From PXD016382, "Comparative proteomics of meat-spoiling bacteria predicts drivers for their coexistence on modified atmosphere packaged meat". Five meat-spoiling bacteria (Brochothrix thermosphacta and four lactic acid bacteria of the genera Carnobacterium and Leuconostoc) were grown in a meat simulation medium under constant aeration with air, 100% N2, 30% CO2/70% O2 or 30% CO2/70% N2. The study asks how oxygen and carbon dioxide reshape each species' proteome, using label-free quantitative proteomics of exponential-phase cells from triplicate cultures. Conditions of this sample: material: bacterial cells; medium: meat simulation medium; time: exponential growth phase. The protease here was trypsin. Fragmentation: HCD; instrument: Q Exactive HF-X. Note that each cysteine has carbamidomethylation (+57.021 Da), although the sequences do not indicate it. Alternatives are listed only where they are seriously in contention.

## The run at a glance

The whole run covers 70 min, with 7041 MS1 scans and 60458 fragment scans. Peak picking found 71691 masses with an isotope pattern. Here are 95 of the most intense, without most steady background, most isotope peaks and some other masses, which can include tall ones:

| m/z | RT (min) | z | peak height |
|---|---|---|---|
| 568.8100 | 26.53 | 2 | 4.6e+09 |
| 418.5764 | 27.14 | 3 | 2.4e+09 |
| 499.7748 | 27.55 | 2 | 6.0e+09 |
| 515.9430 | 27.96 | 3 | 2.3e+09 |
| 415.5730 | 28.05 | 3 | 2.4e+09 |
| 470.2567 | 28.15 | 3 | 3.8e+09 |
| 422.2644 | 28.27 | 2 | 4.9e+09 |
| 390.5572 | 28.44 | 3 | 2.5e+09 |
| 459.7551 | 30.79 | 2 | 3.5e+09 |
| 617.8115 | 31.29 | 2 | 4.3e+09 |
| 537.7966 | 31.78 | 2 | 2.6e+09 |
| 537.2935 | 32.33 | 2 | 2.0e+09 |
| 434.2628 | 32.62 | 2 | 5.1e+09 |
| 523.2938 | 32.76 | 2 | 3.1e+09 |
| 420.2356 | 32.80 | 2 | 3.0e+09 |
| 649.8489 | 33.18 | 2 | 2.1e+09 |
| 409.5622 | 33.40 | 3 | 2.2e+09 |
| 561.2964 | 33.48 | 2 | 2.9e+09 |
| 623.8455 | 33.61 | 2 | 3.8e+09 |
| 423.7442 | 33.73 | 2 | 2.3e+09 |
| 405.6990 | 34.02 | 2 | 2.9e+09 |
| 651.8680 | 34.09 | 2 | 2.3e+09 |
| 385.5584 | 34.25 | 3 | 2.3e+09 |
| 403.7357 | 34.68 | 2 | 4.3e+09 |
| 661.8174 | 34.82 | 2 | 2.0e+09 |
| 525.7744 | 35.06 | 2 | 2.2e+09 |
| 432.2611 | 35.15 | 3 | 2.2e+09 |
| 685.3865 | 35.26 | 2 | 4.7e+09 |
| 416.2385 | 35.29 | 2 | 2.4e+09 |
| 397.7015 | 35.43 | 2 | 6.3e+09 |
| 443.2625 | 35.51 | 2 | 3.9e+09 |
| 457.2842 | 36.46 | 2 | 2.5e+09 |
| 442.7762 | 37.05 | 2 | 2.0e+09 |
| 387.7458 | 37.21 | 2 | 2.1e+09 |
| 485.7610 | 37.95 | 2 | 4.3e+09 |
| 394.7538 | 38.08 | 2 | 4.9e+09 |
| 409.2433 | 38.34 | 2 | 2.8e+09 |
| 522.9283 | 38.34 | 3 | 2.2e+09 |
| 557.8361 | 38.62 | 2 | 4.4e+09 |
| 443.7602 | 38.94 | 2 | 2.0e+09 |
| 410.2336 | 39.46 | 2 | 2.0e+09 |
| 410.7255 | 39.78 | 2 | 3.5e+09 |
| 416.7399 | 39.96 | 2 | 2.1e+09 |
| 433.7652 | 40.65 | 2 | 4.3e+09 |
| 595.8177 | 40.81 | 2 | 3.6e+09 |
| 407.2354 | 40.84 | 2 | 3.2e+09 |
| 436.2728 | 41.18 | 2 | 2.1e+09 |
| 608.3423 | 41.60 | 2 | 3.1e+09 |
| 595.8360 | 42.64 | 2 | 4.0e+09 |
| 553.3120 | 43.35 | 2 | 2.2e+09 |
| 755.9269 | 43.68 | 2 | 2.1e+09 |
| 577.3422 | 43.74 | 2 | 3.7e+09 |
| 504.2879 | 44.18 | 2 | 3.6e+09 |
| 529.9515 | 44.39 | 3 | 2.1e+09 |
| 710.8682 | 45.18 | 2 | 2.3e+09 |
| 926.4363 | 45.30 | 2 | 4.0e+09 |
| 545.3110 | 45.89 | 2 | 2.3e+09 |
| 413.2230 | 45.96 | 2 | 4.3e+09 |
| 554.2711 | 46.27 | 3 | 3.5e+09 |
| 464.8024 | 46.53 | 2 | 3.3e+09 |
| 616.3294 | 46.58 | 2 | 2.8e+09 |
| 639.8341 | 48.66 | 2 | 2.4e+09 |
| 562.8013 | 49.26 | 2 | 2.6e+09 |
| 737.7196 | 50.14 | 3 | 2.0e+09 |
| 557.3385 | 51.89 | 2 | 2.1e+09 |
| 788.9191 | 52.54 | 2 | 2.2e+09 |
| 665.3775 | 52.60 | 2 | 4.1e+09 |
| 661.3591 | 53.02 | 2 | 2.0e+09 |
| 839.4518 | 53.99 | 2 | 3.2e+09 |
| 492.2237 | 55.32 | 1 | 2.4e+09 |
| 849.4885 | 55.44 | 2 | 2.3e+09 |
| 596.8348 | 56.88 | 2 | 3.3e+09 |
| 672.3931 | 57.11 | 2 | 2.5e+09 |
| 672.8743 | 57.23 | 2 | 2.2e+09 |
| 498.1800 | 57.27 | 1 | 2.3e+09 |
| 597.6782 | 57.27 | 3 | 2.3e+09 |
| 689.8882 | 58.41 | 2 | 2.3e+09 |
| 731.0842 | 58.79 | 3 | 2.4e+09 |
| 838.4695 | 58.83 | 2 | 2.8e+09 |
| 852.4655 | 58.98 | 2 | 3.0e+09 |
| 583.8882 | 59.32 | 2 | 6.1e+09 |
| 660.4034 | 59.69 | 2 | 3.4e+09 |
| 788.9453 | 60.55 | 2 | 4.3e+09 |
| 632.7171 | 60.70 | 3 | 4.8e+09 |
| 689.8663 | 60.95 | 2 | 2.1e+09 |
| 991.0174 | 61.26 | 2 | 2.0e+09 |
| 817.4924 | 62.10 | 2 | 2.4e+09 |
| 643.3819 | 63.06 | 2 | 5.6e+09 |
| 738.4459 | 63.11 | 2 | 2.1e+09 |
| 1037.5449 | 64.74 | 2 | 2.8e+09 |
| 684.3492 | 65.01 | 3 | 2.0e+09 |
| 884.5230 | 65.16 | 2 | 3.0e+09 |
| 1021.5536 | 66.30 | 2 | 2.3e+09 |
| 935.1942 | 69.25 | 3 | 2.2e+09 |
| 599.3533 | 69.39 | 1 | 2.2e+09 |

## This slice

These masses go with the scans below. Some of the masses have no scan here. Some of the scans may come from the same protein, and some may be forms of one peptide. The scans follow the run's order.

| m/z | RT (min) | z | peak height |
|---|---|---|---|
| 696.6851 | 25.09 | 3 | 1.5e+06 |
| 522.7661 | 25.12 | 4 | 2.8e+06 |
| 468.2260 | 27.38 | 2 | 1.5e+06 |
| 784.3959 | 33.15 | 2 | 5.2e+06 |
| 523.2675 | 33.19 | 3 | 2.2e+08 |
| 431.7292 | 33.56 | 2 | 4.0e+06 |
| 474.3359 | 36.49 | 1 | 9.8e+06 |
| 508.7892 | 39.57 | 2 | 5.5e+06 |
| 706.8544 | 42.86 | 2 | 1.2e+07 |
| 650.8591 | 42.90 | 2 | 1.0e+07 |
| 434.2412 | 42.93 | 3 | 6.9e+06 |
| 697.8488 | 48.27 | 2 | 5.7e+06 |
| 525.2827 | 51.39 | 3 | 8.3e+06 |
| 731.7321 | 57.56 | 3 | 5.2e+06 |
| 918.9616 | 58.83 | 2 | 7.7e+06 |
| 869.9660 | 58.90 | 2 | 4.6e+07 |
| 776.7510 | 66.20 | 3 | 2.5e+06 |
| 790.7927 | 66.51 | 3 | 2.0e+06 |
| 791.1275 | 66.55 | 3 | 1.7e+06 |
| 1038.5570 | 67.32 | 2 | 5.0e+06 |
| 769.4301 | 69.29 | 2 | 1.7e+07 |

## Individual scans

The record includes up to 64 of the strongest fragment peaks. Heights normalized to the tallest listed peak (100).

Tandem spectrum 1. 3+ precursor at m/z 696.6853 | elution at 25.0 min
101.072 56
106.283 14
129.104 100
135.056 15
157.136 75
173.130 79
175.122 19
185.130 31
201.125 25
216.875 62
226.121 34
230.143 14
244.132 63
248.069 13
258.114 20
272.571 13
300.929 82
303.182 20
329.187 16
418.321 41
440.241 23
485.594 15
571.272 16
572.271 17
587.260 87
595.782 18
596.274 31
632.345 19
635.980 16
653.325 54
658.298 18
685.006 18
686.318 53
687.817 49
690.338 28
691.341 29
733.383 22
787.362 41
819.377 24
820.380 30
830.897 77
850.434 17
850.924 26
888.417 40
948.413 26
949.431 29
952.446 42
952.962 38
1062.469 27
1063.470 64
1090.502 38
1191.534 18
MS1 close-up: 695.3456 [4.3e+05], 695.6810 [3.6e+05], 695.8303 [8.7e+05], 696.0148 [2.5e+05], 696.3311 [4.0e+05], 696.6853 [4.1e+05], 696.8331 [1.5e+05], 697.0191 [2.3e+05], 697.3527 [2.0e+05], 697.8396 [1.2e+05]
Putative peptide: AIDKPESEKTTTTSSYSSR [strong]
Protein: Putative RNA degradation protein (BTBSAS_60010, A0A1D2JZ21)
Ion assignments: 175.12 (y1); 686.32 (y6); 787.36 (y7); 888.42 (y8); 1090.50 (y10); 830.90 (y15(2+)); 952.45 (y17(2+)); 185.13 (b2); 157.14 (a2)

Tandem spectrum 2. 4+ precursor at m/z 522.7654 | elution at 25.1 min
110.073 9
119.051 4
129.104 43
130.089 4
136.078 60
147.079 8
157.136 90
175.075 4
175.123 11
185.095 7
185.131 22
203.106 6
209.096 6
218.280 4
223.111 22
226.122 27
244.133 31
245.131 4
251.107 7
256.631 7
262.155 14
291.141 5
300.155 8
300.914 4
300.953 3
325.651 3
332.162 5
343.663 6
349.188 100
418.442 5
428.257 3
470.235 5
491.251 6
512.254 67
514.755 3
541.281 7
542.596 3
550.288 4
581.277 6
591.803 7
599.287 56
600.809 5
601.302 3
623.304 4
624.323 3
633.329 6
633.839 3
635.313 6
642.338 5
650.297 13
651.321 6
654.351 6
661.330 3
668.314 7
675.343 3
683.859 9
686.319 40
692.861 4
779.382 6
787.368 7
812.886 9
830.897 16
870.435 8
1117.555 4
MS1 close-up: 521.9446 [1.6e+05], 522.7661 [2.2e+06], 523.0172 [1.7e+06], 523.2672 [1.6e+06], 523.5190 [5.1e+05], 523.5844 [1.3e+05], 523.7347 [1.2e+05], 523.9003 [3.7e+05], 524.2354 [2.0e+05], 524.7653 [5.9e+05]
The same neutral mass as scan 1, in a different charge state and at about the same time. Shared peaks include scan 1's b2, y1, y6, y7 and y15(2+).
Putative peptide: AIDKPESEKTTTTSSYSSR [very strong]
Protein: Putative RNA degradation protein (BTBSAS_60010, A0A1D2JZ21)
Ion assignments: 175.12 (y1); 262.16 (y2); 349.19 (y3); 512.25 (y4); 256.63 (y4(2+)); 599.29 (y5); 686.32 (y6); 343.66 (y6(2+)); 787.37 (y7); 830.90 (y15(2+)); 635.31 (y17(3+)); 185.13 (b2); 300.16 (b3); 428.26 (b4); 654.35 (b6); 870.44 (b8); 550.29 (b10(2+)); 600.81 (b11(2+)); 245.13 (y2-NH3); 332.16 (y3-NH3); 581.28 (y5-H2O); 291.14 (y5-H2O(2+)); 668.31 (y6-H2O); 601.30 (y11-NH3(2+)); 491.25 (b9-NH3(2+)); 541.28 (b10-H2O(2+)); 642.34 (b12-H2O(2+)); 692.86 (b13-H2O(2+)); 157.14 (a2); 147.08 (int SS-CO); 175.08 (int SS); 185.10 (int TT-H2O); 203.11 (int TT); 223.11 (int SY-CO); 244.13 (int DK); 251.11 (int SY); 470.24 (int DKPE); 136.08 (imm Y)

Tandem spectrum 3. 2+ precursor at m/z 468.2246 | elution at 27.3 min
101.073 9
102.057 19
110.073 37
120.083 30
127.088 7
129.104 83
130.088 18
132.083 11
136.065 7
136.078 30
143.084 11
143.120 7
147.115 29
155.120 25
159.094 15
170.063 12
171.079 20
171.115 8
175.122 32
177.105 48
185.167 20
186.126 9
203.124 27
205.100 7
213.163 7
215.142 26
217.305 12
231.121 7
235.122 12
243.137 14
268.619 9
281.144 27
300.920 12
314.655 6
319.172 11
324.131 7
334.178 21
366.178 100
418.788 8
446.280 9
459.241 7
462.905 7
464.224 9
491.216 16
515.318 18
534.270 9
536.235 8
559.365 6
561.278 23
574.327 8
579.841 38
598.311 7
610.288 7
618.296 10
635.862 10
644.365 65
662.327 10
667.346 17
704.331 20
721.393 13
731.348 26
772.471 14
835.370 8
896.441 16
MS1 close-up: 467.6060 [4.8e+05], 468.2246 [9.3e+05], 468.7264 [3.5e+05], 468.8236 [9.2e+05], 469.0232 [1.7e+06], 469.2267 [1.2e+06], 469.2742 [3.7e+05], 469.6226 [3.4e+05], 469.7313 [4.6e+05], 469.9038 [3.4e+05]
Putative peptide: VMNVGDDGK at M+1 [moderate]
Protein: Putative RNA degradation protein (BTBSAS_60010, A0A1D2JZ21), if the peptide is right
Ion assignments: 147.12 (y1); 491.22 (y5); 704.33 (y7); 835.37 (y8); 231.12 (b2); 129.10 (y1-H2O); 130.09 (y1-NH3); 186.13 (y2-H2O); 203.12 (a2)

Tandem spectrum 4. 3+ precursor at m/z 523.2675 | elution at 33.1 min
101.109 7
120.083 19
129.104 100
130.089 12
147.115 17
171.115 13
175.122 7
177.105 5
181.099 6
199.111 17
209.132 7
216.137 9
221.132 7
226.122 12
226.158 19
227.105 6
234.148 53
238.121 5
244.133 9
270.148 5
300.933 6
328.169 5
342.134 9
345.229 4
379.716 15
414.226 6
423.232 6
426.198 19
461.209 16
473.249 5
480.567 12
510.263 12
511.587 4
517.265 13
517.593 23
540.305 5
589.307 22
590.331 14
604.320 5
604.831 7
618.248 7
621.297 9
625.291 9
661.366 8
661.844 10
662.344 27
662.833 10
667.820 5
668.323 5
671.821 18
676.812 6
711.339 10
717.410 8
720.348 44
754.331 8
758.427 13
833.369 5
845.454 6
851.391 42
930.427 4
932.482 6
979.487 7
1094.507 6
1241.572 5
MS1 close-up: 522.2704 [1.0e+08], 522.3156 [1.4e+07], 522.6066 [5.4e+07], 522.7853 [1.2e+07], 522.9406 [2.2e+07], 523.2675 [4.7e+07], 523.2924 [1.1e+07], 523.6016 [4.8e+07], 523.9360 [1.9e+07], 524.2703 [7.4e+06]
Putative peptide: KPTFDKPEDFESK [very strong]
Protein: Putative RNA degradation protein (BTBSAS_60010, A0A1D2JZ21)
Ion assignments: 147.12 (y1); 234.15 (y2); 510.26 (y4); 625.29 (y5); 754.33 (y6); 851.39 (y7); 426.20 (y7(2+)); 979.49 (y8); 1094.51 (y9); 621.30 (y10(2+)); 671.82 (y11(2+)); 720.35 (y12(2+)); 480.57 (y12(3+)); 226.16 (b2); 589.31 (b5); 717.41 (b6); 667.82 (b11(2+)); 711.34 (b12(2+)); 129.10 (y1-H2O); 130.09 (y1-NH3); 216.14 (y2-H2O); 209.13 (b2-NH3); 101.11 (a1); 517.27 (precursor-H2O(3+)); 517.59 (precursor-NH3(3+)); 171.12 (int PT-CO); 181.10 (int PT-H2O); 199.11 (int PT); 227.11 (int PE); 244.13 (int DK); 342.13 (int PED); 461.21 (int PTFD); 618.25 (int PEDFE); 120.08 (imm F); 668.32 (b11(2+) iso1)

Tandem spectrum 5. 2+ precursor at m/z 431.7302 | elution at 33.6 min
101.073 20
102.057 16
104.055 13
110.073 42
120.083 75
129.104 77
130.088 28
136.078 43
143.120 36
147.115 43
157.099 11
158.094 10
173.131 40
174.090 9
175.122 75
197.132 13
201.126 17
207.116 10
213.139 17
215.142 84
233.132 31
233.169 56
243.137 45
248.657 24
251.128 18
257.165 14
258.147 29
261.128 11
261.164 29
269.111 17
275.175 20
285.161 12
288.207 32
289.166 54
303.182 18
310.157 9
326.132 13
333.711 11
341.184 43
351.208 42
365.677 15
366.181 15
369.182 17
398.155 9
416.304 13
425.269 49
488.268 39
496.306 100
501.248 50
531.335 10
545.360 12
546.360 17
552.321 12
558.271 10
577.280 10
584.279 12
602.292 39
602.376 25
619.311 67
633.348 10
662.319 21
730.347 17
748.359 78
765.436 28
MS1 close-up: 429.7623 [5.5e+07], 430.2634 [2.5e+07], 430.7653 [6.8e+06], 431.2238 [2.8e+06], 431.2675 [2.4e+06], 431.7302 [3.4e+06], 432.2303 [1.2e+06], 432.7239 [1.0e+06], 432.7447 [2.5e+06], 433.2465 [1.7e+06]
Putative peptide: LFTPDNR [moderate]; LEMHGFK at M+1 [very weak]
The fragments do not clearly separate these candidates.
Protein: Elongation factor 3 (CNY62_12545, A0A1D2LU15), if the peptide is right
Ion assignments (best match): 175.12 (y1); 289.17 (y2); 501.25 (y4); 251.13 (y4(2+)); 602.29 (y5); 261.16 (b2); 158.09 (y1-NH3); 366.18 (y6-H2O(2+)); 233.17 (a2); 120.08 (imm F)

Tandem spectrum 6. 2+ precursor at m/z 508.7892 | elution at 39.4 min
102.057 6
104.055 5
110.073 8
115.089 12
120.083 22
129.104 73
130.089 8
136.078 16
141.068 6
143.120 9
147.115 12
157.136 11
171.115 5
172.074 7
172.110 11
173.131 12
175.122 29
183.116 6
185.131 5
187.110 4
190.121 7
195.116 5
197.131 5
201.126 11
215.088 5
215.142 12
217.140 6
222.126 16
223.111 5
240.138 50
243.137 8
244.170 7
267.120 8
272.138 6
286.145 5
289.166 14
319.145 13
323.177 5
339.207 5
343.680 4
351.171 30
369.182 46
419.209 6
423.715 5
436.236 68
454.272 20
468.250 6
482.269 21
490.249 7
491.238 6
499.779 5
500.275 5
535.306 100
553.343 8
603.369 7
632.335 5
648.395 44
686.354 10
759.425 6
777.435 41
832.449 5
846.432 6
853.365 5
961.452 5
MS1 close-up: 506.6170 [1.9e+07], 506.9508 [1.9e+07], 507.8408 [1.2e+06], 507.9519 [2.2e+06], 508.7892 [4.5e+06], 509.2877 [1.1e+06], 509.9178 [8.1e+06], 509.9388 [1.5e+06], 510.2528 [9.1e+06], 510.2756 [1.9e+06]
Putative peptide: (-17.03)-QKEIVFNR [very strong]
Protein: isochorismate synthase (CNY62_10545, A0A291BZK2)
Ion assignments: 175.12 (y1); 289.17 (y2); 436.24 (y3); 535.31 (y4); 648.40 (y5); 777.44 (y6); 240.14 (b2); 369.18 (b3); 482.27 (b4); 272.14 (y2-NH3); 419.21 (y3-NH3); 759.43 (y6-H2O); 222.13 (b2-H2O); 223.11 (b2-NH3); 351.17 (b3-H2O); 454.27 (a4); 499.78 (precursor-H2O(2+)); 500.28 (precursor-NH3(2+)); 215.14 (int EI-CO); 243.14 (int EI); 102.06 (imm E); 120.08 (imm F)

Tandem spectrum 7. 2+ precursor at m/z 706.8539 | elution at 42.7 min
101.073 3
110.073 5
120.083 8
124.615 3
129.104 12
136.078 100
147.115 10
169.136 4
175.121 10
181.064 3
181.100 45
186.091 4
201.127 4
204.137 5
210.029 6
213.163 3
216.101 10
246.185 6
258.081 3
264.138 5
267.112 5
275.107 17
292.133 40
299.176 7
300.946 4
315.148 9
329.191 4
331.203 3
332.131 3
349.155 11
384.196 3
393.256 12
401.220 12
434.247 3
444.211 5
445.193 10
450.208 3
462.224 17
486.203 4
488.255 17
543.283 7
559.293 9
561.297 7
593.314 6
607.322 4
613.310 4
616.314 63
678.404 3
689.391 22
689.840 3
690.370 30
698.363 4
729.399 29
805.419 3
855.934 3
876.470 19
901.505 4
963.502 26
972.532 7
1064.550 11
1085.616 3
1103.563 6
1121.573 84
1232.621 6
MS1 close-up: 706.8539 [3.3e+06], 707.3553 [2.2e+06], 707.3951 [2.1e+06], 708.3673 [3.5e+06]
Putative peptide: YQGTSFLGASPER [very strong]
Protein: isochorismate synthase (CNY62_10545, A0A291BZK2)
Ion assignments: 175.12 (y1); 401.22 (y3); 488.26 (y4); 559.29 (y5); 616.31 (y6); 729.40 (y7); 876.47 (y8); 963.50 (y9); 1064.55 (y10); 1121.57 (y11); 292.13 (b2); 349.16 (b3); 450.21 (b4); 384.20 (y3-NH3); 1103.56 (y11-H2O); 275.11 (b2-NH3); 332.13 (b3-NH3); 264.14 (a2); 186.09 (int QG); 216.10 (int GAS); 101.07 (imm Q); 120.08 (imm F); 136.08 (imm Y)

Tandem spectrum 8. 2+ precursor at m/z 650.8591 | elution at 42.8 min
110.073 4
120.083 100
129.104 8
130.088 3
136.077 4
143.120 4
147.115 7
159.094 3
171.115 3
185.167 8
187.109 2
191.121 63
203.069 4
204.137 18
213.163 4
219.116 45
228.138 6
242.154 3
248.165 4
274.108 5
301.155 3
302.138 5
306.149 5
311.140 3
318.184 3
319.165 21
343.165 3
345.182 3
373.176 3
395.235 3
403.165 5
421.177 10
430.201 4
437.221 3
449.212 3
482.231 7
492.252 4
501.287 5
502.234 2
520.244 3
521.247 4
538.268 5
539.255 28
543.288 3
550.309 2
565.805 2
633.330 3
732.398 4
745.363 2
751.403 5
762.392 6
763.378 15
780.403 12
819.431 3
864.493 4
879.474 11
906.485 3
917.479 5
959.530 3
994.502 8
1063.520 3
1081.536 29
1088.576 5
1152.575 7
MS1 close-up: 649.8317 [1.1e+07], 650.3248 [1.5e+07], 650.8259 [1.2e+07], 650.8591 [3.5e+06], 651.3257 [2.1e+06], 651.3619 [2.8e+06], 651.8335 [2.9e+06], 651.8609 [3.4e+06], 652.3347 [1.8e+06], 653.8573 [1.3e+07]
Putative peptide: GIEHIEAGVFTK [very strong]
Protein: a variant or close relative of isochorismate synthase (CNY62_10545, A0A291BZK2)
Ion assignments: 147.12 (y1); 248.17 (y2); 395.24 (y3); 751.40 (y7); 864.49 (y8); 501.29 (y9(2+)); 565.81 (y10(2+)); 171.12 (b2); 437.22 (b4); 550.31 (b5); 906.49 (b9); 129.10 (y1-H2O); 130.09 (y1-NH3); 143.12 (a2); 228.14 (int AGV); 110.07 (imm H); 120.08 (imm F)
Likely interfering peptide: FASDVQLGYNGK/2 at m/z 649.83, with 204.14 (y2); 219.12 (b2); 306.15 (b3); 318.18 (y3); 421.18 (b4); 538.27 (y5)

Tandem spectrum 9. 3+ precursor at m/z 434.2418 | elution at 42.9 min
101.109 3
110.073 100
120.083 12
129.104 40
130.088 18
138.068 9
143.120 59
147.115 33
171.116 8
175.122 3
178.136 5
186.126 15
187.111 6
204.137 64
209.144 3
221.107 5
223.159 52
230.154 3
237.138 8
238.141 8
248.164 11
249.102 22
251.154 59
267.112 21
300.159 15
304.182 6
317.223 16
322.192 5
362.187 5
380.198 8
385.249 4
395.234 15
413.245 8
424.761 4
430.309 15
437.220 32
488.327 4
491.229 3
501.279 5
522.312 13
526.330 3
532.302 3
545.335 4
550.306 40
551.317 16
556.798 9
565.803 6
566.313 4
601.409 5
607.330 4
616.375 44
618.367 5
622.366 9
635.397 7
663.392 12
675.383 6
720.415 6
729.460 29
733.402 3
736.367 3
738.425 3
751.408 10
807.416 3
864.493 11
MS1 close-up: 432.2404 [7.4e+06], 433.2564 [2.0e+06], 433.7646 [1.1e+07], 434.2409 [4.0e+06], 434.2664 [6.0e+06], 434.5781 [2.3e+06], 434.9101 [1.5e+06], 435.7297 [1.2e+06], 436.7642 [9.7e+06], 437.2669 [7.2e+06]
Same neutral mass as scan 8, in a different charge state and at about the same time. The peaks in common include scan 8's b5, y1, y2, y3, y7, y8, y9(2+) and y10(2+).
Putative peptide: GIEHIEAGVFTK [very strong]
Protein: a variant or close relative of isochorismate synthase (CNY62_10545, A0A291BZK2)
Ion assignments: 147.12 (y1); 248.16 (y2); 395.23 (y3); 622.37 (y6); 751.41 (y7); 864.49 (y8); 501.28 (y9(2+)); 565.80 (y10(2+)); 171.12 (b2); 300.16 (b3); 437.22 (b4); 550.31 (b5); 807.42 (b8); 129.10 (y1-H2O); 130.09 (y1-NH3); 230.15 (y2-H2O); 733.40 (y7-H2O); 556.80 (y10-H2O(2+)); 143.12 (a2); 522.31 (a5); 249.10 (int EH-H2O); 267.11 (int EH); 362.19 (int IEH-H2O); 380.20 (int IEH); 101.11 (imm K); 110.07 (imm H); 120.08 (imm F)
Likely interfering peptide: HLADLLGK/2 at m/z 433.76, with 204.14 (y2); 251.15 (b2); 317.22 (y3); 322.19 (b3); 430.31 (y4); 545.34 (y5); 616.38 (y6); 663.39 (b6); 720.42 (b7); 729.46 (y7)

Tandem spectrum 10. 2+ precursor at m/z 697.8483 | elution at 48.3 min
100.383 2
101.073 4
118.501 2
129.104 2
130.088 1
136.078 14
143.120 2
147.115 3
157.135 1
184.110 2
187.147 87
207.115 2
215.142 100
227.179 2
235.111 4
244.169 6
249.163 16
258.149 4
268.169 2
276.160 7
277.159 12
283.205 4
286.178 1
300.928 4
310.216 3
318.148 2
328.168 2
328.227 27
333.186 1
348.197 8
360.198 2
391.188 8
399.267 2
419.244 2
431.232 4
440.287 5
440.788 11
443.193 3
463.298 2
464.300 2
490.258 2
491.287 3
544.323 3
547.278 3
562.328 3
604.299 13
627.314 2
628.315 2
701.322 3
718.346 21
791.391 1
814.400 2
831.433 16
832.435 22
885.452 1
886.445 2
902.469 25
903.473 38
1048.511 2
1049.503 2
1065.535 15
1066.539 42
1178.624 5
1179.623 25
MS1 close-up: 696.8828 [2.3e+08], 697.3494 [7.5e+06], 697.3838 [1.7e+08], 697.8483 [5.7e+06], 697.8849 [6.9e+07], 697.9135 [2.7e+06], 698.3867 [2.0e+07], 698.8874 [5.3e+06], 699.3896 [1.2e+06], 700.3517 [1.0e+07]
Putative peptide: unknown

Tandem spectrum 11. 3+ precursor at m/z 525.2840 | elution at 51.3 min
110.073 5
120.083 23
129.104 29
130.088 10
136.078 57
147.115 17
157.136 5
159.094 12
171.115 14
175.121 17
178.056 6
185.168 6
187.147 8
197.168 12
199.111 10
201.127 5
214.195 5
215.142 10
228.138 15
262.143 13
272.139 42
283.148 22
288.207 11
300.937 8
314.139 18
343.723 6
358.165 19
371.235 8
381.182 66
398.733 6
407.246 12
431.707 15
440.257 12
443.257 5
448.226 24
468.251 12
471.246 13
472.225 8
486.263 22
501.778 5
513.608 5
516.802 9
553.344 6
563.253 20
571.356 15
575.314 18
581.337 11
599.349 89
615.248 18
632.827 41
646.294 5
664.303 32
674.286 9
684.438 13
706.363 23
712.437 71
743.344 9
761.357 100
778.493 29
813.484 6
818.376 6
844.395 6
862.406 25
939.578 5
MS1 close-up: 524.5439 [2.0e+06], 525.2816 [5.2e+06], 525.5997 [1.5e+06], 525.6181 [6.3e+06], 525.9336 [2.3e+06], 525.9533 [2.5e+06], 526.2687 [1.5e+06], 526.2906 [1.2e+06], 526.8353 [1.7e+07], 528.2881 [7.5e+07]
Putative peptide: KIEDLITPTDWDK [very strong]
Protein: isochorismate synthase (CNY62_10545, A0A291BZK2)
Ion assignments: 147.12 (y1); 262.14 (y2); 448.23 (y3); 563.25 (y4); 664.30 (y5); 761.36 (y6); 381.18 (y6(2+)); 862.41 (y7); 431.71 (y7(2+)); 371.24 (b3); 486.26 (b4); 599.35 (b5); 712.44 (b6); 813.48 (b7); 407.25 (b7(2+)); 129.10 (y1-H2O); 130.09 (y1-NH3); 646.29 (y5-H2O); 743.34 (y6-H2O); 844.40 (y7-H2O); 468.25 (b4-H2O); 581.34 (b5-H2O); 398.73 (b7-NH3(2+)); 214.20 (a2); 571.36 (a5); 684.44 (a6); 171.12 (int TP-CO); 187.15 (int IT-CO); 199.11 (int TP); 215.14 (int IT); 314.14 (int PTD); 358.17 (int IED); 443.26 (int DLIT); 615.25 (int PTDWD); 159.09 (imm W)

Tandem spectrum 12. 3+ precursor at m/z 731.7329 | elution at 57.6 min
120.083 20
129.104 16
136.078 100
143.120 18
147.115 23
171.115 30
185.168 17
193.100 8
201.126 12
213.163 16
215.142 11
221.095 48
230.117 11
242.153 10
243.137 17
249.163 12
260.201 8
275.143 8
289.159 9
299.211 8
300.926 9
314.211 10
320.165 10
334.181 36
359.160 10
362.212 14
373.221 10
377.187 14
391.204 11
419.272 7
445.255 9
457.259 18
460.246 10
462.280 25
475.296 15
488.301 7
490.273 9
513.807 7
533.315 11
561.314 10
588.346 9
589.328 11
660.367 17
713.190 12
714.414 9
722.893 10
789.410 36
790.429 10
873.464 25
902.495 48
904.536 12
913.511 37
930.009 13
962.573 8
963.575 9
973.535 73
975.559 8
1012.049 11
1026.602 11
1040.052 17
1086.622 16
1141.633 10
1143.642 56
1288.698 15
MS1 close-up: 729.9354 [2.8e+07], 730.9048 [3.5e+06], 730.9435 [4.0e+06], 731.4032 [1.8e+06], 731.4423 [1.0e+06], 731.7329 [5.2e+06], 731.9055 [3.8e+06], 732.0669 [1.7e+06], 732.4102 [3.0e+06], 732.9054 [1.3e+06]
Putative peptide: IGYLTQEVFDLPLDKSPEK at M+1 [very strong]
Protein: Elongation factor 3 (CNY62_12545, A0A1D2LU15)
Ion assignments: 147.12 (y1); 460.25 (y4); 588.35 (y5); 913.51 (y8); 457.26 (y8(2+)); 1026.60 (y9); 513.81 (y9(2+)); 1141.63 (y10); 1288.70 (y11); 873.46 (y15(2+)); 930.01 (y16(2+)); 1040.05 (y18(2+)); 171.12 (b2); 334.18 (b3); 129.10 (y1-H2O); 143.12 (a2); 359.16 (int TQE); 120.08 (imm F); 136.08 (imm Y)

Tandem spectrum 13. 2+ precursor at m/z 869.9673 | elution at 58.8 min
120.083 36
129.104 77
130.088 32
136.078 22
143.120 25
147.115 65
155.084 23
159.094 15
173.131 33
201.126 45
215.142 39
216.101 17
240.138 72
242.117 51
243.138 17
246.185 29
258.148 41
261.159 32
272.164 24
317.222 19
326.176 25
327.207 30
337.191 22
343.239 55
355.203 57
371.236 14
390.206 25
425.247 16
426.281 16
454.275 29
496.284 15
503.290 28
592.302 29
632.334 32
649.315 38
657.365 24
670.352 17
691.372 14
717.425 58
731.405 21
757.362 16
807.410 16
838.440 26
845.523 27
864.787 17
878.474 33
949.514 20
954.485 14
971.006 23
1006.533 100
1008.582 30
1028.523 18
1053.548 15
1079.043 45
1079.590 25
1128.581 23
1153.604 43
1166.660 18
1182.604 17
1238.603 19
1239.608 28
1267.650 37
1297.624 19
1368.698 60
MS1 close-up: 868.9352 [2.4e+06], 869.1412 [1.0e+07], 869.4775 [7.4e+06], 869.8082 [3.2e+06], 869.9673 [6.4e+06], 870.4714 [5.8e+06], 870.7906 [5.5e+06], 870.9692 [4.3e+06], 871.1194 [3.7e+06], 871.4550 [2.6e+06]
Putative peptide: VTGITNFGAFVELEGGK [very strong]
Protein: Putative RNA degradation protein (BTBSAS_60010, A0A1D2JZ21)
Ion assignments: 147.12 (y1); 261.16 (y3); 390.21 (y4); 503.29 (y5); 632.33 (y6); 731.41 (y7); 878.47 (y8); 949.51 (y9); 1006.53 (y10); 1153.60 (y11); 1267.65 (y12); 1368.70 (y13); 201.13 (b2); 258.15 (b3); 371.24 (b4); 129.10 (y1-H2O); 130.09 (y1-NH3); 240.14 (b3-H2O); 454.28 (b5-H2O); 173.13 (a2); 343.24 (a4); 215.14 (int IT); 216.10 (int TN); 272.16 (int TGI); 120.08 (imm F)
Likely interfering peptide: ELTVALGDKVQLVGDDLFVTNTEK/3 at m/z 868.81, with 243.14 (b2); 592.30 (y5); 691.37 (y6); 838.44 (y7); 1238.60 (y11)

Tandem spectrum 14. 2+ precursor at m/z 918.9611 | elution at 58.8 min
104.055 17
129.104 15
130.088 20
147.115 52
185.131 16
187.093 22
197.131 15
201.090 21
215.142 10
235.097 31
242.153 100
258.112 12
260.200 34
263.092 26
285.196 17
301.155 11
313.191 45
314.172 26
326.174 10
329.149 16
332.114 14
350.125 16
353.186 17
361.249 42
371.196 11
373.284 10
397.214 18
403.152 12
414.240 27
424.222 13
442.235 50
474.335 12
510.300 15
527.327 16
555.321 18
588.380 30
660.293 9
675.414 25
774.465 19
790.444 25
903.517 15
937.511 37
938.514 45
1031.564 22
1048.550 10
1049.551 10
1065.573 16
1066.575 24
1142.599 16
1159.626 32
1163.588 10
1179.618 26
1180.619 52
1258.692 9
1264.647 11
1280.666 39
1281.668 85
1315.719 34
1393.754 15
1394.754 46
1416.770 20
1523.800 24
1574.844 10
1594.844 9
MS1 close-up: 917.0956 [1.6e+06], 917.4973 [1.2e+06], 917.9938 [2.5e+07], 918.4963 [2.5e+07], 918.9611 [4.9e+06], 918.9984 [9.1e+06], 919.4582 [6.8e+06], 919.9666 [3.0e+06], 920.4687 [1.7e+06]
Putative peptide: MMSATGVQQEWSQLLK [strong]
Protein: isochorismate synthase (CNY62_10545, A0A291BZK2)
Ion assignments: 147.12 (y1); 260.20 (y2); 373.28 (y3); 588.38 (y5); 774.47 (y6); 1031.56 (y8); 1159.63 (y9); 1258.69 (y10); 1315.72 (y11); 1416.77 (y12); 1574.84 (y14); 263.09 (b2); 350.13 (b3); 129.10 (y1-H2O); 130.09 (y1-NH3); 1142.60 (y9-NH3); 332.11 (b3-H2O); 403.15 (b4-H2O); 660.29 (b7-H2O); 235.10 (a2); 104.06 (imm M)
Likely interfering peptide: GALAELTNQFDSNLTIK/2 at m/z 917.99, with 242.15 (b3); 313.19 (b4); 361.25 (y3); 442.24 (b5); 474.34 (y4); 555.32 (b6); 675.41 (y6); 790.44 (y7); 937.51 (y8); 1065.57 (y9); 1179.62 (y10); 1280.67 (y11); 1393.75 (y12)

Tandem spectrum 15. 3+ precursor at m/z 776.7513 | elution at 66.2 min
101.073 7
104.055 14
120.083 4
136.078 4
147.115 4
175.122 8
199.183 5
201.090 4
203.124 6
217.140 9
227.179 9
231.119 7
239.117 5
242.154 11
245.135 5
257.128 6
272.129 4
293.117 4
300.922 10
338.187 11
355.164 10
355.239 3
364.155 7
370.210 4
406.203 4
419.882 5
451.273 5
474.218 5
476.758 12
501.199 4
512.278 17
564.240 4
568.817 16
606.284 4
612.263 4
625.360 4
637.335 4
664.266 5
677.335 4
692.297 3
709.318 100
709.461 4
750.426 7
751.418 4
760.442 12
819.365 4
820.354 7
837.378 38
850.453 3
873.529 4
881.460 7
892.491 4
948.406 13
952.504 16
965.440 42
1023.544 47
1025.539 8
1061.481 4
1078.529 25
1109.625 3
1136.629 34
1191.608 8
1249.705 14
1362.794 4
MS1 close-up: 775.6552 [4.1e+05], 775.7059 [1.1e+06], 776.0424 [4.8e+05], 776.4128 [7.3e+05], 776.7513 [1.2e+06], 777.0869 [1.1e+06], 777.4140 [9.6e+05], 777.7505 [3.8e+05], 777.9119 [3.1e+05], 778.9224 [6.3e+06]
Putative peptide: SLHIGELMAALLLQQPNCYR at M+1 [very strong]
Protein: isochorismate synthase (CNY62_10545, A0A291BZK2)
Ion assignments: 175.12 (y1); 612.26 (y4); 709.32 (y5); 355.16 (y5(2+)); 837.38 (y6); 965.44 (y7); 1078.53 (y8); 1191.61 (y9); 338.19 (b3); 451.27 (b4); 637.34 (b6); 750.43 (b7); 881.46 (b8); 952.50 (b9); 476.76 (b9(2+)); 1023.54 (b10); 512.28 (b10(2+)); 1136.63 (b11); 568.82 (b11(2+)); 1249.71 (b12); 625.36 (b12(2+)); 1362.79 (b13); 692.30 (y5-NH3); 820.35 (y6-NH3); 948.41 (y7-NH3); 199.18 (int LL-CO); 217.14 (int LM-CO); 227.18 (int LL); 242.15 (int LQ); 245.14 (int LM); 257.13 (int QQ); 355.24 (int LLQ); 370.21 (int LQQ); 101.07 (imm Q); 104.06 (imm M); 136.08 (imm Y)

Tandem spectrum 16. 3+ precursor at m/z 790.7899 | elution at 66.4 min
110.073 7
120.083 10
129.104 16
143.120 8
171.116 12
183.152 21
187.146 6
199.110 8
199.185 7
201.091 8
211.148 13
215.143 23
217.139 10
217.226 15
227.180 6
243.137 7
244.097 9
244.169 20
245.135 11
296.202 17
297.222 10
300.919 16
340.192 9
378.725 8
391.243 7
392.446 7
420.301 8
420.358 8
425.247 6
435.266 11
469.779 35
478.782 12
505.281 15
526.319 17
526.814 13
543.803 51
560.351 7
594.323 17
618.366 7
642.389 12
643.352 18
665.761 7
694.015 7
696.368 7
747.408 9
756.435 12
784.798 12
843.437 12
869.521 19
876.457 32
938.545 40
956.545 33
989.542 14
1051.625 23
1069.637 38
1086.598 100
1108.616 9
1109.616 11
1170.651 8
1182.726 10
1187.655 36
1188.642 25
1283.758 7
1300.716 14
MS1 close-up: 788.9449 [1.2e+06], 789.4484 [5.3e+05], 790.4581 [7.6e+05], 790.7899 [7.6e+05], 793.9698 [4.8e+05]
Putative peptide: KTENAVLLSIITPIEEINFPK at M+1 [very strong]
Protein: isochorismate synthase (CNY62_10545, A0A291BZK2)
Ion assignments: 244.17 (y2); 391.24 (y3); 505.28 (y4); 618.37 (y5); 747.41 (y6); 876.46 (y7); 989.54 (y8); 1086.60 (y9); 543.80 (y9(2+)); 1187.66 (y10); 594.32 (y10(2+)); 1300.72 (y11); 643.35 (b6); 756.44 (b7); 378.73 (b7(2+)); 869.52 (b8); 435.27 (b8(2+)); 956.55 (b9); 478.78 (b9(2+)); 1069.64 (b10); 1182.73 (b11); 1283.76 (b12); 642.39 (b12(2+)); 129.10 (y1-H2O); 938.55 (b9-H2O); 469.78 (b9-H2O(2+)); 1051.63 (b10-H2O); 526.32 (b10-H2O(2+)); 526.81 (b10-NH3(2+)); 143.12 (int AV-CO); 171.12 (int AV); 183.15 (int PI-CO); 187.15 (int IT-CO); 199.11 (int TP); 199.19 (int LL-CO); 211.15 (int PI); 215.14 (int IT); 227.18 (int LL); 243.14 (int IE); 244.10 (int EN); 340.19 (int PIE); 696.37 (int PIEEIN); 120.08 (imm F)

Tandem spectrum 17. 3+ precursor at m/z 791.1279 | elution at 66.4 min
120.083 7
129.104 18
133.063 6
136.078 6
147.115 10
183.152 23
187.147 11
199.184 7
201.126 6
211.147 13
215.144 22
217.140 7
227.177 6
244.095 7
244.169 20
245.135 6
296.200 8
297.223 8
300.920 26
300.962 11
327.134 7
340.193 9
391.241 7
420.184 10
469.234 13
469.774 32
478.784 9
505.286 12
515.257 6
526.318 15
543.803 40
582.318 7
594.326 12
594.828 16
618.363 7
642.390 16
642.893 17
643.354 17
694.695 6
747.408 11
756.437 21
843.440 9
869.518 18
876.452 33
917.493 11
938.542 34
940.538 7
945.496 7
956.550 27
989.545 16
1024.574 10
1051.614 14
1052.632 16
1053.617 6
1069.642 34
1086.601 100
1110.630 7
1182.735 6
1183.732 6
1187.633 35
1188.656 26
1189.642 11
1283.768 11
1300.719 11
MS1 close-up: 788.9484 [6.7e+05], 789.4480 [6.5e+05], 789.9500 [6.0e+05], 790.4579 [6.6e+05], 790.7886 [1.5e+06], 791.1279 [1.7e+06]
Putative peptide: KTENAVLLSIITPIEEINFPK at M+2 [very strong]
Protein: isochorismate synthase (CNY62_10545, A0A291BZK2)
Ion assignments: 147.12 (y1); 244.17 (y2); 391.24 (y3); 505.29 (y4); 618.36 (y5); 747.41 (y6); 876.45 (y7); 989.55 (y8); 1086.60 (y9); 543.80 (y9(2+)); 1187.63 (y10); 594.33 (y10(2+)); 1300.72 (y11); 643.35 (b6); 756.44 (b7); 869.52 (b8); 956.55 (b9); 478.78 (b9(2+)); 1069.64 (b10); 1182.74 (b11); 1283.77 (b12); 642.39 (b12(2+)); 129.10 (y1-H2O); 940.54 (y17-NH3(2+)); 938.54 (b9-H2O); 469.77 (b9-H2O(2+)); 1051.61 (b10-H2O); 1052.63 (b10-NH3); 526.32 (b10-H2O(2+)); 183.15 (int PI-CO); 187.15 (int IT-CO); 199.18 (int LL-CO); 201.13 (int LS); 211.15 (int PI); 215.14 (int IT); 227.18 (int LL); 244.10 (int EN); 340.19 (int PIE); 469.23 (int PIEE); 582.32 (int PIEEI); 120.08 (imm F); 594.83 (y10(2+) iso1); 642.89 (b12(2+) iso1); 1183.73 (b11 iso1)

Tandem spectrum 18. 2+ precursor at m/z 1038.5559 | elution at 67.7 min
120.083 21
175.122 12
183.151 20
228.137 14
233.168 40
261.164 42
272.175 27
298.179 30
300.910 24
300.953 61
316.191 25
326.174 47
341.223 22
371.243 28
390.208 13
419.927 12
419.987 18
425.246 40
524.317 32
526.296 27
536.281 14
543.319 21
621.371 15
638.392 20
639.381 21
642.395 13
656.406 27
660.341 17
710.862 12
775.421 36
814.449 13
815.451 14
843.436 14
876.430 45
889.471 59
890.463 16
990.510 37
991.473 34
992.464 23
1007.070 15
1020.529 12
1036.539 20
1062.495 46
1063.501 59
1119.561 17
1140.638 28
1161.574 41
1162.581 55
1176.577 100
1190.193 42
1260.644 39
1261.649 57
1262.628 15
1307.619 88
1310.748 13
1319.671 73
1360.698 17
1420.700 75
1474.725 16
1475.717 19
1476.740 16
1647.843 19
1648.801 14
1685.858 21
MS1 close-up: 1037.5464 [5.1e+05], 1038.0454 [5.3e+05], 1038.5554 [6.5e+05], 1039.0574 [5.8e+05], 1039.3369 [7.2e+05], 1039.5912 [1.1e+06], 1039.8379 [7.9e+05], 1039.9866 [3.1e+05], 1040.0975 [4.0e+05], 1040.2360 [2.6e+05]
Putative peptide: TTLLNIIMGETPTSGSVWR [very strong]
Protein: Elongation factor 3 (CNY62_12545, A0A1D2LU15)
Ion assignments: 175.12 (y1); 889.47 (y8); 990.51 (y9); 1119.56 (y10); 1176.58 (y11); 1307.62 (y12); 1420.70 (y13); 710.86 (y13(2+)); 1647.84 (y15); 316.19 (b3); 543.32 (b5); 656.41 (b6); 298.18 (b3-H2O); 526.30 (b5-NH3); 638.39 (b6-H2O); 639.38 (b6-NH3); 341.22 (int LLN)
Likely interfering peptide: FLEPIDVVVADGFGEDVPR/2 at m/z 1037.54, with 261.16 (b2); 272.18 (y2); 371.24 (y3); 390.21 (b3); 814.45 (b7); 876.43 (y8); 1062.50 (y10); 1161.57 (y11); 1260.64 (y12); 1474.73 (y14)

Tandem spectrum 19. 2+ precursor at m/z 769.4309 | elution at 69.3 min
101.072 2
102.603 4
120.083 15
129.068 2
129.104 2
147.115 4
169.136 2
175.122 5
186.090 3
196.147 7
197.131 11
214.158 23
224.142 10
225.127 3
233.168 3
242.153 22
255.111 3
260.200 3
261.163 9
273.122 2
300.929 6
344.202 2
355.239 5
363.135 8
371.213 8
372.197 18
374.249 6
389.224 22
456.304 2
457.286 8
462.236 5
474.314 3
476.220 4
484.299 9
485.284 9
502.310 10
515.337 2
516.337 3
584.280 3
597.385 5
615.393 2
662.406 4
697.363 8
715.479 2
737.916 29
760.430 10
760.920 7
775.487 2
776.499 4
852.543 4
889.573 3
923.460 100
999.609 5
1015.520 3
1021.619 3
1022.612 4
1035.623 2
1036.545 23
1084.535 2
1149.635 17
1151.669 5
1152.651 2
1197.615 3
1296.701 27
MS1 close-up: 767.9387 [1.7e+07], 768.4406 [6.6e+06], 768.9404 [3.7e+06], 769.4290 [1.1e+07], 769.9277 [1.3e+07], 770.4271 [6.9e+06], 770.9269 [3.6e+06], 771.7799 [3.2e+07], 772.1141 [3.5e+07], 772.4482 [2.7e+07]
Putative peptide: QLFLLPELMFMR [very strong]
Protein: isochorismate synthase (CNY62_10545, A0A291BZK2)
Ion assignments: 175.12 (y1); 584.28 (y4); 697.36 (y5); 923.46 (y7); 462.24 (y7(2+)); 1036.55 (y8); 1149.64 (y9); 1296.70 (y10); 242.15 (b2); 389.22 (b3); 502.31 (b4); 615.39 (b5); 224.14 (b2-H2O); 225.13 (b2-NH3); 371.21 (b3-H2O); 372.20 (b3-NH3); 484.30 (b4-H2O); 485.28 (b4-NH3); 597.39 (b5-H2O); 101.07 (a1); 214.16 (a2); 474.31 (a4); 760.43 (precursor-H2O(2+)); 760.92 (precursor-NH3(2+)); 233.17 (int LF-CO); 261.16 (int LF); 374.25 (int LFL); 120.08 (imm F)

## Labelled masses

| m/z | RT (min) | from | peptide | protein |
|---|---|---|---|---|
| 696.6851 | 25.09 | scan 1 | AIDKPESEKTTTTSSYSSR | Putative RNA degradation protein (A0A1D2JZ21) |
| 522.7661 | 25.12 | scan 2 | AIDKPESEKTTTTSSYSSR | Putative RNA degradation protein (A0A1D2JZ21) |
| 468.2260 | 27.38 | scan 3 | VMNVGDDGK at M+1 (uncertain) | Putative RNA degradation protein (A0A1D2JZ21), if the peptide is right |
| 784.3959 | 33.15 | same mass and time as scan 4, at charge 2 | KPTFDKPEDFESK | Putative RNA degradation protein (A0A1D2JZ21) |
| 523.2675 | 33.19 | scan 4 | KPTFDKPEDFESK | Putative RNA degradation protein (A0A1D2JZ21) |
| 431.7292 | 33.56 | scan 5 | LFTPDNR (uncertain) | Elongation factor 3 (A0A1D2LU15), if the peptide is right |
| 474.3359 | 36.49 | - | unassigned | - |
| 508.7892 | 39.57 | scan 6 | (-17.03)-QKEIVFNR | isochorismate synthase (A0A291BZK2) |
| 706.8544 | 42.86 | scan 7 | YQGTSFLGASPER | isochorismate synthase (A0A291BZK2) |
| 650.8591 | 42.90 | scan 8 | GIEHIEAGVFTK | a variant or close relative of isochorismate synthase (A0A291BZK2) |
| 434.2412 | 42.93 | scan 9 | GIEHIEAGVFTK | a variant or close relative of isochorismate synthase (A0A291BZK2) |
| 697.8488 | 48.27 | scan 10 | unassigned | - |
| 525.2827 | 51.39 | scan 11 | KIEDLITPTDWDK | isochorismate synthase (A0A291BZK2) |
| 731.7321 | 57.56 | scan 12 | IGYLTQEVFDLPLDKSPEK at M+1 | Elongation factor 3 (A0A1D2LU15) |
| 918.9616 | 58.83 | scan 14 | MMSATGVQQEWSQLLK | isochorismate synthase (A0A291BZK2) |
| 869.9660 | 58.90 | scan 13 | VTGITNFGAFVELEGGK | Putative RNA degradation protein (A0A1D2JZ21) |
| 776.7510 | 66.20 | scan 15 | SLHIGELMAALLLQQPNCYR at M+1 | isochorismate synthase (A0A291BZK2) |
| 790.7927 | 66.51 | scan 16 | KTENAVLLSIITPIEEINFPK at M+1 | isochorismate synthase (A0A291BZK2) |
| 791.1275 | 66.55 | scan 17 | KTENAVLLSIITPIEEINFPK at M+2 | isochorismate synthase (A0A291BZK2) |
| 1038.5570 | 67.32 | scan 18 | TTLLNIIMGETPTSGSVWR | Elongation factor 3 (A0A1D2LU15) |
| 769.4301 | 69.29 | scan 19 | QLFLLPELMFMR | isochorismate synthase (A0A291BZK2) |

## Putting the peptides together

- Scans 1, 2, 4 and 13: 3 peptides of Putative RNA degradation protein (BTBSAS_60010, A0A1D2JZ21). These scans cover residues 13-29, 76-94 and 102-114 of its 145 residues. Scan 3 may belong here too.
- Scans 6, 7, 8, 9, 11, 14, 15, 16, 17 and 19: 8 peptides of isochorismate synthase (CNY62_10545, A0A291BZK2) or of its close relatives.
- Scans 12 and 18: 2 peptides of Elongation factor 3 (CNY62_12545, A0A1D2LU15). These scans cover residues 334-352 and 358-376 of its 543 residues. Scan 5 may belong here too.